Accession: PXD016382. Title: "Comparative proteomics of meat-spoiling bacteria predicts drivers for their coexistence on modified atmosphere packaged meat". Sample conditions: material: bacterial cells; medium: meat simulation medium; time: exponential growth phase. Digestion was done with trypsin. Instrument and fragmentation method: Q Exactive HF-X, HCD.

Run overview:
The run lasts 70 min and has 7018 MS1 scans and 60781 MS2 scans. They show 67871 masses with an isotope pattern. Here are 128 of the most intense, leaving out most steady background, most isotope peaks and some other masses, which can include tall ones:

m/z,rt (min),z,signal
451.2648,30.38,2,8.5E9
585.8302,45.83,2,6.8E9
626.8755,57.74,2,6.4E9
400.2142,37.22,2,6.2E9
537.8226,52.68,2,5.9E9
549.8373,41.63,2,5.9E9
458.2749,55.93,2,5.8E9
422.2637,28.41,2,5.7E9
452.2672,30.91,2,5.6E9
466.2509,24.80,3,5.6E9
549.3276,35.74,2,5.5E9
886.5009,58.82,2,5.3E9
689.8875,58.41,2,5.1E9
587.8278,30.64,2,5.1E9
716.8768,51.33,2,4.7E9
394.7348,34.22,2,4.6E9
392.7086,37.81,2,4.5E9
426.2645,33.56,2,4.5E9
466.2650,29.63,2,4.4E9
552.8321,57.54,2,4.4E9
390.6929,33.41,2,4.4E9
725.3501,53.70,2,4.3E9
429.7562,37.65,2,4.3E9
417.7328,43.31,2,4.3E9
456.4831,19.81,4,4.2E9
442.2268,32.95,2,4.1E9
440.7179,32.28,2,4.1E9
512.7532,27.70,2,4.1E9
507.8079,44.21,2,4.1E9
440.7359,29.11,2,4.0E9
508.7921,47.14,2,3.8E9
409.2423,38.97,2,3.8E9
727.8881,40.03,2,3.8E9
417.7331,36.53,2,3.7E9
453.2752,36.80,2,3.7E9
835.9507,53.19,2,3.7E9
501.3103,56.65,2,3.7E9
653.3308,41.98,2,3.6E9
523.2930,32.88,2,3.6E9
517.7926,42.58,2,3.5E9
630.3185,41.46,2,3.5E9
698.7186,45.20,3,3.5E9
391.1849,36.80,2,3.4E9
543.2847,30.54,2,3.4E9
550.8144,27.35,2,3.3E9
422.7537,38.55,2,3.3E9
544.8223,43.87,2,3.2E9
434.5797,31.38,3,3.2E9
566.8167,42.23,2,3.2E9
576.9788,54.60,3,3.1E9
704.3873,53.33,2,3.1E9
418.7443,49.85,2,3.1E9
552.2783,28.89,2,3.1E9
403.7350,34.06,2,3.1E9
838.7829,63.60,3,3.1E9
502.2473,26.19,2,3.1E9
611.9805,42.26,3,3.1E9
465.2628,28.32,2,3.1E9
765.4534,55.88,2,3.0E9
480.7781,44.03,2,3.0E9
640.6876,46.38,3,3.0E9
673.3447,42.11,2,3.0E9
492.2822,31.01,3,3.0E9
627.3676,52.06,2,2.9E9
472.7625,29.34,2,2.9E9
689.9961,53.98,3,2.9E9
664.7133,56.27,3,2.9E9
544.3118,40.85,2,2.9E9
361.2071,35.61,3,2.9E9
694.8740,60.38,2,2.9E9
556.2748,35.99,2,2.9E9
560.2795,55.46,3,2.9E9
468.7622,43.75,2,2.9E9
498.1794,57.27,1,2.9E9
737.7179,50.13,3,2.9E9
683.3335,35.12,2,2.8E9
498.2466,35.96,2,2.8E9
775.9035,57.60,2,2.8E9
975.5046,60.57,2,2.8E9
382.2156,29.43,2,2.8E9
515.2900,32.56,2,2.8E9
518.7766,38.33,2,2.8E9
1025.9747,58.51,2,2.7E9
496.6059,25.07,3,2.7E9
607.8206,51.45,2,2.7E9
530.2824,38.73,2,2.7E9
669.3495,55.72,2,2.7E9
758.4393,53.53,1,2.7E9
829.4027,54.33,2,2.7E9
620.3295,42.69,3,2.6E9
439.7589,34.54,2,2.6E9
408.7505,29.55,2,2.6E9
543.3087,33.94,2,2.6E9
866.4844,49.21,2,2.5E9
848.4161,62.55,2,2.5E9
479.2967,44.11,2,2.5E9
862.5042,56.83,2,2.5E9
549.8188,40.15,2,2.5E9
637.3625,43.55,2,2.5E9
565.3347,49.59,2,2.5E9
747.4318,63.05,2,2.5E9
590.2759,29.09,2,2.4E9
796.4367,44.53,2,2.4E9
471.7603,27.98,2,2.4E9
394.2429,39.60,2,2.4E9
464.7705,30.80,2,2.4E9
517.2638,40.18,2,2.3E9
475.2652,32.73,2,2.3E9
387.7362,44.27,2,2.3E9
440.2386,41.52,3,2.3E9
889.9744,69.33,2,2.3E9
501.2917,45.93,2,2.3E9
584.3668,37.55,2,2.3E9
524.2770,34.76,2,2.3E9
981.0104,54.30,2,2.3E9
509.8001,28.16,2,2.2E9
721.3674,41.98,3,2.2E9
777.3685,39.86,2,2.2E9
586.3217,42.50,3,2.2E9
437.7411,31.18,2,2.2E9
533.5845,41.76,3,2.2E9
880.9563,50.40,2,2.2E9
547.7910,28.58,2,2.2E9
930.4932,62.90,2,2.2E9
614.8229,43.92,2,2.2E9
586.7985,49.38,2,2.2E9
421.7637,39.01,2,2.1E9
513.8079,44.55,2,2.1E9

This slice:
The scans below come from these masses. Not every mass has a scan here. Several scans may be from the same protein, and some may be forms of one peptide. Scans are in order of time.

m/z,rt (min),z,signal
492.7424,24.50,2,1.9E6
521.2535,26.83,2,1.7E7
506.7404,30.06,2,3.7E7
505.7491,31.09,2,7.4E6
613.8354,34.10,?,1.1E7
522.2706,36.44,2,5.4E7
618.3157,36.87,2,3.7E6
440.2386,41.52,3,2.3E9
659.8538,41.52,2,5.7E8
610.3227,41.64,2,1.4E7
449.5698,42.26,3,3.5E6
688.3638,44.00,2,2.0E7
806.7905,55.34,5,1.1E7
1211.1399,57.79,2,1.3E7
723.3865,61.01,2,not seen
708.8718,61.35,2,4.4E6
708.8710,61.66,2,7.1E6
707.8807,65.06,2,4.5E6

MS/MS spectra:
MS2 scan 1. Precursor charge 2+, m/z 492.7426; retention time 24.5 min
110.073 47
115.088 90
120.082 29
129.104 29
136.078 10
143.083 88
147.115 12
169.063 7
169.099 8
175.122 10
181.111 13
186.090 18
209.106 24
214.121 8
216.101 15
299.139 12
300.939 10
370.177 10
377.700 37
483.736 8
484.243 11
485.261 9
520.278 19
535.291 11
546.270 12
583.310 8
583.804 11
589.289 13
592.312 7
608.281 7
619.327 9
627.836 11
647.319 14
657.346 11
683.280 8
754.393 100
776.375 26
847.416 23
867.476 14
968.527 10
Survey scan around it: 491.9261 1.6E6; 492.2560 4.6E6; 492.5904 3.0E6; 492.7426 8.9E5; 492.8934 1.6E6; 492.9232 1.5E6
Plausible peptides:
- HASEQAWR - fairly confident
From: Phosphoketolase family protein (KII88_08430, A0AB35G1H8)
Fragment assignments: H immonium = 110.07, y1 = 175.12, a2 = 181.11, b2 = 209.11, prec-18^2+ = 483.74, y6 = 776.38, y7 = 847.42

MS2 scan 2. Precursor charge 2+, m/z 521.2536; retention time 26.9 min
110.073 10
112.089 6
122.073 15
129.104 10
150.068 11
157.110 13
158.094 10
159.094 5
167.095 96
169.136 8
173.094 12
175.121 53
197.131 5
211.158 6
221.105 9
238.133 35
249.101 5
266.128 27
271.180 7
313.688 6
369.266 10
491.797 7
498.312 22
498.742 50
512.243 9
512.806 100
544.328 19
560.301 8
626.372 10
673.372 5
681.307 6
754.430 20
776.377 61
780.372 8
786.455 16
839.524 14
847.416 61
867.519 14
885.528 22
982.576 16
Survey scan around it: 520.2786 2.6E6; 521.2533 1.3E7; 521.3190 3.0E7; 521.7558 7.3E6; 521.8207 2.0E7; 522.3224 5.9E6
Compared with scan 1, the neutral mass is about 57.02 Da heavier. The peaks in common include scan 1's y1, y6 and y7. Shifted by that mass: that scan's b2 to 266.13.
Plausible peptides:
- H(+57.02)ASEQAWR - leaning
- (+57.02)-HASEQAWR - doubtful
Positional isomers that this scan does not fully resolve.
From: Phosphoketolase family protein (KII88_08430, A0AB35G1H8)
Fragment assignments, assuming the first: H immonium = 110.07, R-17 immonium = 112.09, y1-18 = 157.11, y1-17 = 158.09, W immonium = 159.09, a1 = 167.10, y1 = 175.12, a2 = 238.13, b2 = 266.13, prec-18^2+ = 512.24, y4 = 560.30, b6 = 681.31, y6 = 776.38, y7 = 847.42

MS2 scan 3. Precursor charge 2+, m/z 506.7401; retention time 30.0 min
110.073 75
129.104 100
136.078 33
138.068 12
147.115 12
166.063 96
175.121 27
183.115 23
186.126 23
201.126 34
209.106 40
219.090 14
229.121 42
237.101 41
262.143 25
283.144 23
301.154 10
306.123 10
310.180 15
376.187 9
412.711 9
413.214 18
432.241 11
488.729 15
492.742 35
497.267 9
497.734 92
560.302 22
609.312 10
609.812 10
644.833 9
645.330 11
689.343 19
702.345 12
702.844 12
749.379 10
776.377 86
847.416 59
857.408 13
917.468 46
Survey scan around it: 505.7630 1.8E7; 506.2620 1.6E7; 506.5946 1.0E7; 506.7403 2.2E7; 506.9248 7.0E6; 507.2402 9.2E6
Relative to scan 1, this peptide measures about 28.00 Da heavier. Recurring here: scan 1's y1, y6 and y7. Moved by the same mass: scan 1's b2 to 237.10.
Plausible peptides:
- (+27.99)-HASEQAWR - fairly confident
From: Phosphoketolase family protein (KII88_08430, A0AB35G1H8)
Fragment assignments: H immonium = 110.07, a1 = 138.07, b1 = 166.06, y1 = 175.12, a2 = 209.11, b2-18 = 219.09, b2 = 237.10, b3-18 = 306.12, y3 = 432.24, prec-18^2+ = 497.73, y4 = 560.30, y5 = 689.34, y6 = 776.38, y7 = 847.42

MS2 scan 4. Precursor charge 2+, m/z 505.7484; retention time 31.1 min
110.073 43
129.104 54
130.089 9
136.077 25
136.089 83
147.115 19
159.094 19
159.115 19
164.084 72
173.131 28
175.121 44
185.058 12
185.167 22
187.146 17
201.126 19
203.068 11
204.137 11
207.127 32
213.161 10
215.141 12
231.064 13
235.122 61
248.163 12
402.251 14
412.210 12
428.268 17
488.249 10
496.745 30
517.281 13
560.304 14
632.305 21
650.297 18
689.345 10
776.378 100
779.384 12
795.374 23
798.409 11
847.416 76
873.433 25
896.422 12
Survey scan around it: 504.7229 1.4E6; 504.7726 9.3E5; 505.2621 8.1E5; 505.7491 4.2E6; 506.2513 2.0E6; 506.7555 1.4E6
Compared with scan 1, the neutral mass is about 26.01 Da heavier. The peaks in common include scan 1's y1, y6 and y7. Shifted by that mass: scan 1's b2 to 235.12.
Plausible peptides:
- (+26.02)-HASEQAWR - leaning
From: Phosphoketolase family protein (KII88_08430, A0AB35G1H8), if the peptide is right
Fragment assignments: H immonium = 110.07, a1 = 136.09, W immonium = 159.09, b1 = 164.08, y1 = 175.12, a2 = 207.13, b2 = 235.12, prec-18^2+ = 496.75, y4 = 560.30, b6 = 650.30, y5 = 689.35, y6 = 776.38, y7 = 847.42

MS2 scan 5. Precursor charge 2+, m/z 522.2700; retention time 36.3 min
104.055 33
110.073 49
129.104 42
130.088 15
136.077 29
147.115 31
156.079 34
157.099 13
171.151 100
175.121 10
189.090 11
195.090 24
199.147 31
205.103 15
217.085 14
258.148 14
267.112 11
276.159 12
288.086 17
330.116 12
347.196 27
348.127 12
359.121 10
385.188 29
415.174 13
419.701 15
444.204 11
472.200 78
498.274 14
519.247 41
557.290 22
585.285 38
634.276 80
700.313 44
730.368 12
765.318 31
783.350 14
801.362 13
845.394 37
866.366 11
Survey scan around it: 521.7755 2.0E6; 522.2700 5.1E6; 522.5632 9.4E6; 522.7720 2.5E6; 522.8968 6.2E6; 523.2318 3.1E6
Plausible peptides:
- VVDTMITQH - confident
From: Phosphoketolase family protein (KII88_08430, A0AB35G1H8)
Fragment assignments: M immonium = 104.06, H immonium = 110.07, y1 = 156.08, a2 = 171.15, b2 = 199.15, y2-17 = 267.11, internal-DTM-18 = 330.12, internal-DTM = 348.13, y3 = 385.19, y4 = 498.27, y6 = 730.37, y7 = 845.39

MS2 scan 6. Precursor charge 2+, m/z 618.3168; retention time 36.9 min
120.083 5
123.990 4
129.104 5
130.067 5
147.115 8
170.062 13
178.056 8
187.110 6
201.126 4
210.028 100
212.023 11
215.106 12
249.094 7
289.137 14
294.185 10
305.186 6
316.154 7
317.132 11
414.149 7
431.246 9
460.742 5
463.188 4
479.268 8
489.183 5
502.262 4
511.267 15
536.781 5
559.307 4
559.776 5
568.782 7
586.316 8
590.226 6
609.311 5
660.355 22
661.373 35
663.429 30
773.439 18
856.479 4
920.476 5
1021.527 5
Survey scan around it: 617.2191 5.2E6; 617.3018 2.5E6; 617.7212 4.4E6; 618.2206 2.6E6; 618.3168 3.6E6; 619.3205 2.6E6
Plausible peptides:
- VDTM(+15.99)ITQHFK - confident
From: Phosphoketolase family protein (KII88_08430, A0AB35G1H8)
Fragment assignments: F immonium = 120.08, y1-18 = 129.10, y1 = 147.12, a2 = 187.11, b2 = 215.11, y2 = 294.19, b3 = 316.15, y3 = 431.25, y7^2+ = 460.74, b4 = 463.19, y8-64^2+ = 479.27, y8-18^2+ = 502.26, y8^2+ = 511.27, y9-64^2+ = 536.78, y4 = 559.31, y9-18^2+ = 559.78, y9^2+ = 568.78, prec-64^2+ = 586.32, prec-18^2+ = 609.31, y5 = 660.36, y6 = 773.44, y7-64 = 856.48, y7 = 920.48, y8 = 1021.53

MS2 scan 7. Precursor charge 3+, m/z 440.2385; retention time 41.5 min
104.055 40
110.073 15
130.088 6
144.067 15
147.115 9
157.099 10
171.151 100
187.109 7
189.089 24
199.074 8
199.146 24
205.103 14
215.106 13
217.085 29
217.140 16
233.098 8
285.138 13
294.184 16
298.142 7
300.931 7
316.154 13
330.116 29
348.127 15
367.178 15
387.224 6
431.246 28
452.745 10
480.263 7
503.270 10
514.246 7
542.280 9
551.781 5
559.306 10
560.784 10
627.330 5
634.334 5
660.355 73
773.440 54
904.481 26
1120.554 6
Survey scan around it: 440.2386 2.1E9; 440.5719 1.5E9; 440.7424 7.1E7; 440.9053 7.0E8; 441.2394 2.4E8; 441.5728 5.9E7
Against scan 5, this peptide measures about 275.17 Da heavier. The peaks in common include scan 5's b2. Shifted by that mass: that scan's y1 to 431.25 (y3 here), y3 to 660.36 (y5 here), y4 to 773.44 (y6 here), y7 to 1120.55 (y9 here).
Plausible peptides:
- VVDTMITQHFK - confident
From: Phosphoketolase family protein (KII88_08430, A0AB35G1H8)
Fragment assignments: M immonium = 104.06, H immonium = 110.07, y1-17 = 130.09, y1 = 147.12, a2 = 171.15, internal-VD-28 = 187.11, internal-DT-28 = 189.09, internal-DT-18 = 199.07, b2 = 199.15, internal-TM-28 = 205.10, internal-VD = 215.11, internal-DT = 217.09, internal-TM = 233.10, internal-HF = 285.14, y2 = 294.18, internal-VDT-18 = 298.14, internal-VDT = 316.15, internal-DTM-18 = 330.12, internal-DTM = 348.13, internal-TQH = 367.18, y6^2+ = 387.22, y3 = 431.25, y7^2+ = 452.75, internal-ITQH = 480.26, y8^2+ = 503.27, internal-TQHF = 514.25, y4-17 = 542.28, y9-18^2+ = 551.78, y4 = 559.31, y9^2+ = 560.78, y5 = 660.36, y6 = 773.44, y7 = 904.48, y9 = 1120.55

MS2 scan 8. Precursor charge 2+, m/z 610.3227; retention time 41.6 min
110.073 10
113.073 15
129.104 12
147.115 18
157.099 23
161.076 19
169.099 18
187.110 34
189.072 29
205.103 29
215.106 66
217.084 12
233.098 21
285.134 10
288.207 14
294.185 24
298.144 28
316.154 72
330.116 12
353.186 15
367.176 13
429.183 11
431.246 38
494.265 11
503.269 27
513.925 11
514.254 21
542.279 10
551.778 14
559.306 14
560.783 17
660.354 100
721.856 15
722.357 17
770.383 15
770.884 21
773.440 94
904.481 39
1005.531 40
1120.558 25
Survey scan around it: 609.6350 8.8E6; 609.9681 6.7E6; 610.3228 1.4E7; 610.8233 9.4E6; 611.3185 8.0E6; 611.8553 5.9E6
Against scan 6, this peptide measures about 15.99 Da lighter. Shared peaks include scan 6's b2, b3, y1, y2, y3, y4, y5 and y6. Shifted by that mass, divided by the ion's charge: that scan's y7 to 904.48, y8 to 1005.53, y8^2+ to 503.27, y9^2+ to 560.78.
Plausible peptides:
- VDTMITQHFK - confident
From: Phosphoketolase family protein (KII88_08430, A0AB35G1H8)
Fragment assignments: H immonium = 110.07, y1-18 = 129.10, y1 = 147.12, a2 = 187.11, internal-TM-28 = 205.10, b2 = 215.11, internal-DT = 217.08, internal-TM = 233.10, y2 = 294.19, b3-18 = 298.14, b3 = 316.15, internal-TQH = 367.18, b4-18 = 429.18, y3 = 431.25, y8-18^2+ = 494.27, y8^2+ = 503.27, y4-17 = 542.28, y9-18^2+ = 551.78, y4 = 559.31, y9^2+ = 560.78, y5 = 660.35, y6 = 773.44, y7 = 904.48, y8 = 1005.53, y9 = 1120.56

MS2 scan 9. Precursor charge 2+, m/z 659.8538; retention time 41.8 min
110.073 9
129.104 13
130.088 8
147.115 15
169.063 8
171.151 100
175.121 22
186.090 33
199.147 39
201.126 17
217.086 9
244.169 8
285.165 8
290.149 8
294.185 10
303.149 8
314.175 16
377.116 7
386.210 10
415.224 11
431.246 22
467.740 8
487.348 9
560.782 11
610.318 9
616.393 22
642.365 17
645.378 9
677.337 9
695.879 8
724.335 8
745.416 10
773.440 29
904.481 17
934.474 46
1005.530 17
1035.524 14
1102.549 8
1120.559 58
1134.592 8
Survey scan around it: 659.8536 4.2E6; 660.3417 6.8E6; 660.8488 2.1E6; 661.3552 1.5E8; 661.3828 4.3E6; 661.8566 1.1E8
Same neutral mass as scan 7, at another charge and at about the same time. Recurring here: that scan's b2, y1, y2, y3, y6, y7, y9 and y9^2+.
Plausible peptides:
- VVDTMITQHFK - confident
From: Phosphoketolase family protein (KII88_08430, A0AB35G1H8)
Fragment assignments: H immonium = 110.07, y1-18 = 129.10, y1-17 = 130.09, y1 = 147.12, a2 = 171.15, b2 = 199.15, internal-DT = 217.09, y2 = 294.19, b3 = 314.18, b4 = 415.22, y3 = 431.25, y9^2+ = 560.78, y10^2+ = 610.32, y6 = 773.44, y7 = 904.48, y8 = 1005.53, y9-18 = 1102.55, y9 = 1120.56

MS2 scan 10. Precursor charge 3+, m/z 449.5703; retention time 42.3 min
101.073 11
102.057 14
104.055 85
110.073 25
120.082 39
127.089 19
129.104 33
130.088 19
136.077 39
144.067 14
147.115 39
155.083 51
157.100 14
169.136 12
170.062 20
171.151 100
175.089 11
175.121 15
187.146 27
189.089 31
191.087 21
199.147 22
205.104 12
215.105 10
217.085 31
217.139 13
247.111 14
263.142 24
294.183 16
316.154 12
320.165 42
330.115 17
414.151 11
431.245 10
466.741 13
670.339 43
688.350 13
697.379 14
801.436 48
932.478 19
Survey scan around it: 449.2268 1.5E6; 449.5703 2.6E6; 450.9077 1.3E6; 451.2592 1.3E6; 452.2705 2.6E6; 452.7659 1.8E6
Compared with scan 7, this peptide measures about 28.00 Da heavier. The peaks in common include that scan's b2, y1, y2 and y3. Moved by the same mass, divided by the ion's charge: scan 7's y5 to 688.35, y6 to 801.44, y7 to 932.48, y7^2+ to 466.74.
Plausible peptides:
- VVDTMIT(+27.99)QHFK - fairly confident
From: Phosphoketolase family protein (KII88_08430, A0AB35G1H8)
Fragment assignments: Q immonium = 101.07, M immonium = 104.06, H immonium = 110.07, F immonium = 120.08, y1-18 = 129.10, y1-17 = 130.09, y1 = 147.12, a2 = 171.15, internal-DT-28 = 189.09, b2 = 199.15, internal-VD = 215.11, internal-DT = 217.09, y2 = 294.18, internal-VDT = 316.15, y3 = 431.25, y7^2+ = 466.74, y5-18 = 670.34, y5 = 688.35, y6 = 801.44, y7 = 932.48

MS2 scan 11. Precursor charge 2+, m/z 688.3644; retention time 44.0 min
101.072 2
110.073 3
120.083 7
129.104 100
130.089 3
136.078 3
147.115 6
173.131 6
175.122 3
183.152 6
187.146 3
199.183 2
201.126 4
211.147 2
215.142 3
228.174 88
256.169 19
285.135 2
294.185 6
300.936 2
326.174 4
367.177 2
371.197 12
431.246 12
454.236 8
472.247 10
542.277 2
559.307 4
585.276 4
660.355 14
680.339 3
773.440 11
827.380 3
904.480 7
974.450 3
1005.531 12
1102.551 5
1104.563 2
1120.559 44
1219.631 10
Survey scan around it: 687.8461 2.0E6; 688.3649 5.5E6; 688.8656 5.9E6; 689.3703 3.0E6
Against scan 7, the neutral mass is about 57.02 Da heavier. Recurring here: that scan's y1, y2, y3, y4, y5, y6, y7 and y9. Shifted by that mass: that scan's b2 to 256.17.
Plausible peptides:
- (+57.02)-VVDTMITQHFK - fairly confident
From: Phosphoketolase family protein (KII88_08430, A0AB35G1H8)
Fragment assignments: Q immonium = 101.07, H immonium = 110.07, F immonium = 120.08, a1 = 129.10, y1-17 = 130.09, y1 = 147.12, internal-IT-28 = 187.15, internal-IT = 215.14, a2 = 228.17, b2 = 256.17, y2 = 294.19, internal-TQH = 367.18, b3 = 371.20, y3 = 431.25, b4-18 = 454.24, b4 = 472.25, y4-17 = 542.28, y4 = 559.31, b5-18 = 585.28, y5 = 660.36, y6 = 773.44, y7 = 904.48, y8 = 1005.53, y9-18 = 1102.55, y9 = 1120.56, y10 = 1219.63

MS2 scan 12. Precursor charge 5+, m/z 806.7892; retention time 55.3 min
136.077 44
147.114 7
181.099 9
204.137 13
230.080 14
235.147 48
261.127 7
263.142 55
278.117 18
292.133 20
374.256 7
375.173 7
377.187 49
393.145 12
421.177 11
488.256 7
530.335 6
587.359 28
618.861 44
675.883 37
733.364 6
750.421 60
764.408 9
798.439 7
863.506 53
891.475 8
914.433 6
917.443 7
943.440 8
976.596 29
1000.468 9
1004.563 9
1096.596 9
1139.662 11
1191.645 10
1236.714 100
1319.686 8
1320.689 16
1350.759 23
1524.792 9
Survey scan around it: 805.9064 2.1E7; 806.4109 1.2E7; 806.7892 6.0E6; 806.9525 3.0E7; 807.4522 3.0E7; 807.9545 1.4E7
Plausible peptides:
- NDYPSLNLIATSTAFQQDHN(+0.98)GYTHQDPGMLTHLAEK as its M+1 isotope - tentative
From: Phosphoketolase family protein (KII88_08430, A0AB35G1H8), if the peptide is right
Fragment assignments: Y immonium = 136.08, y1 = 147.11, b2 = 230.08, b3 = 393.15, b8 = 917.44, y27^3+ = 1000.47, y10 = 1096.60

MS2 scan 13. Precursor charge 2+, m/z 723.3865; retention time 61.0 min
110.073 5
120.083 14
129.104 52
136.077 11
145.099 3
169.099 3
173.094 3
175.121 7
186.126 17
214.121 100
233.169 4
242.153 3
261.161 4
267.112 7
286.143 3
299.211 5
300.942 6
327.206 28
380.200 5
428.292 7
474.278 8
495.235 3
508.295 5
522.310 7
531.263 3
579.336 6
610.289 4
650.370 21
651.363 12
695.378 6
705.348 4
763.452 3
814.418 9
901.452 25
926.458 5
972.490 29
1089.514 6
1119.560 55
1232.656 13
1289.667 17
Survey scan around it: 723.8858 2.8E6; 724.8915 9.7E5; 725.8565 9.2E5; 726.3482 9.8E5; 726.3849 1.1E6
Plausible peptides:
- (+57.02)-VGIFASYESFLR - fairly confident
From: Phosphoketolase family protein (KII88_08430, A0AB35G1H8)
Fragment assignments: F immonium = 120.08, a1 = 129.10, Y immonium = 136.08, y1 = 175.12, a2 = 186.13, b2 = 214.12, internal-IF-28 = 233.17, internal-IF = 261.16, a3 = 299.21, b3 = 327.21, b4 = 474.28, y4 = 522.31, y6 = 814.42, y7 = 901.45, y8 = 972.49, y9 = 1119.56, y10 = 1232.66, y11 = 1289.67

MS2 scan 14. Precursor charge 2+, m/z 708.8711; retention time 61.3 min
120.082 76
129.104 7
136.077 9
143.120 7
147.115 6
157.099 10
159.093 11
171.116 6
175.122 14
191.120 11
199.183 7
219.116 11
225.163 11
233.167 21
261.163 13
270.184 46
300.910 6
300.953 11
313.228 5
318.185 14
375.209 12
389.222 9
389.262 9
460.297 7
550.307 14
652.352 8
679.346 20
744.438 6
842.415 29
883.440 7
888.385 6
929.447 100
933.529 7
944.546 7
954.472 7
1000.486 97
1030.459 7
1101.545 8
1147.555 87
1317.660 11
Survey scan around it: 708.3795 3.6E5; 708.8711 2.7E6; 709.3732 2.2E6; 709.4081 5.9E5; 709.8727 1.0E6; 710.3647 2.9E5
Plausible peptides: no reliable match

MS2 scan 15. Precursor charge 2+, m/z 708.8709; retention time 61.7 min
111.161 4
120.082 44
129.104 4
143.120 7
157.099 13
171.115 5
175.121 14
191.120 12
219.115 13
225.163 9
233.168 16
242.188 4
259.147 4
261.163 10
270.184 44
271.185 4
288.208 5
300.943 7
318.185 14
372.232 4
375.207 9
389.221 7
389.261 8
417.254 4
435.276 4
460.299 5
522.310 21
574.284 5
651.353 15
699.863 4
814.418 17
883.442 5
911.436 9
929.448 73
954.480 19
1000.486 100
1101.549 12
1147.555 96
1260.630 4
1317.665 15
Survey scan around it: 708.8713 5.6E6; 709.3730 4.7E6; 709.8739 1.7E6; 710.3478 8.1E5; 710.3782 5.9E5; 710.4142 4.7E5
Compared with scan 13, this peptide measures about 29.03 Da lighter. The peaks in common include scan 13's y1, y4 and y6. Shifted by that mass: that scan's y11 to 1260.63 (y10 here).
Plausible peptides:
- VGIFAS(+27.99)YESFLR - fairly confident
From: Phosphoketolase family protein (KII88_08430, A0AB35G1H8)
Fragment assignments: F immonium = 120.08, a2 = 129.10, internal-GI-28 = 143.12, b2 = 157.10, internal-GI = 171.12, y1 = 175.12, internal-FA-28 = 191.12, internal-FA = 219.12, internal-IF-28 = 233.17, a3 = 242.19, internal-IF = 261.16, b3 = 270.18, y2 = 288.21, internal-GIF = 318.19, internal-GIFA = 389.22, a4 = 389.26, b4 = 417.25, y3 = 435.28, y4 = 522.31, y9^2+ = 574.28, y5 = 651.35, prec-18^2+ = 699.86, y6 = 814.42, y7-18 = 911.44, y7 = 929.45, y8 = 1000.49, y9 = 1147.56, y10 = 1260.63, y11 = 1317.67

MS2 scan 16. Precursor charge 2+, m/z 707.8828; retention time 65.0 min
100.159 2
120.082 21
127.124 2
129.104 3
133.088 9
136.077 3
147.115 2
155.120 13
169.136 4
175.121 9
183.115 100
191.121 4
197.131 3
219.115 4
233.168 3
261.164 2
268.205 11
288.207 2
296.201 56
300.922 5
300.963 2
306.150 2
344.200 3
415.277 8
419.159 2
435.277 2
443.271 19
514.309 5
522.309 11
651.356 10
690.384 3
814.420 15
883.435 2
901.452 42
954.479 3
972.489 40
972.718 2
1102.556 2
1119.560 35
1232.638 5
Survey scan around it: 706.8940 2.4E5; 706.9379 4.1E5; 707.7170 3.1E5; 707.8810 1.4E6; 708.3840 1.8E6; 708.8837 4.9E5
Compared with scan 15, the neutral mass is about 1.98 Da lighter. Shared peaks include scan 15's y1, y2, y3, y4, y5 and y6.
Plausible peptides:
- (+26.02)-VGIFASYESFLR - fairly confident
From: Phosphoketolase family protein (KII88_08430, A0AB35G1H8)
Fragment assignments: F immonium = 120.08, Y immonium = 136.08, a2 = 155.12, y1 = 175.12, b2 = 183.12, internal-FA-28 = 191.12, internal-FA = 219.12, internal-IF-28 = 233.17, internal-IF = 261.16, a3 = 268.21, y2 = 288.21, b3 = 296.20, internal-FAS = 306.15, a4 = 415.28, y3 = 435.28, b4 = 443.27, b5 = 514.31, y4 = 522.31, y5 = 651.36, y6 = 814.42, y7-18 = 883.44, y7 = 901.45, y8-18 = 954.48, y8 = 972.49, y9 = 1119.56, y10 = 1232.64

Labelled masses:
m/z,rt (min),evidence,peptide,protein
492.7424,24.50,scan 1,HASEQAWR,Phosphoketolase family protein (A0AB35G1H8)
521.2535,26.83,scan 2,H(+57.02)ASEQAWR (site uncertain),Phosphoketolase family protein (A0AB35G1H8)
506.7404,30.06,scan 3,(+27.99)-HASEQAWR,Phosphoketolase family protein (A0AB35G1H8)
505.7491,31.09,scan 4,(+26.02)-HASEQAWR (uncertain),"Phosphoketolase family protein (A0AB35G1H8), if the peptide is right"
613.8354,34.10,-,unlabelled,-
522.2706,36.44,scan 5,VVDTMITQH,Phosphoketolase family protein (A0AB35G1H8)
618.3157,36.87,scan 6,VDTM(+15.99)ITQHFK,Phosphoketolase family protein (A0AB35G1H8)
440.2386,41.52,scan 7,VVDTMITQHFK,Phosphoketolase family protein (A0AB35G1H8)
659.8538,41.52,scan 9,VVDTMITQHFK,Phosphoketolase family protein (A0AB35G1H8)
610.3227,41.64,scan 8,VDTMITQHFK,Phosphoketolase family protein (A0AB35G1H8)
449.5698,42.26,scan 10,VVDTMIT(+27.99)QHFK,Phosphoketolase family protein (A0AB35G1H8)
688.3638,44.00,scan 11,(+57.02)-VVDTMITQHFK,Phosphoketolase family protein (A0AB35G1H8)
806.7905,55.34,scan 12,NDYPSLNLIATSTAFQQDHN(+0.98)GYTHQDPGMLTHLAEK as its M+1 isotope (only a guess),"Phosphoketolase family protein (A0AB35G1H8), if the peptide is right"
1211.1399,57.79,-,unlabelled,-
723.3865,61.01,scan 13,(+57.02)-VGIFASYESFLR,Phosphoketolase family protein (A0AB35G1H8)
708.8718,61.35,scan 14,unlabelled,-
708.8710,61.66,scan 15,VGIFAS(+27.99)YESFLR,Phosphoketolase family protein (A0AB35G1H8)
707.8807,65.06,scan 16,(+26.02)-VGIFASYESFLR,Phosphoketolase family protein (A0AB35G1H8)

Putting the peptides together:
- Scans 1, 2, 3, 5, 6, 7, 8, 9, 10, 11, 13, 15 and 16: 5 peptides of Phosphoketolase family protein (KII88_08430, A0AB35G1H8). These scans cover residues 498-520 and 524-531 of its 817 residues. Scans 4 and 12 may belong here too.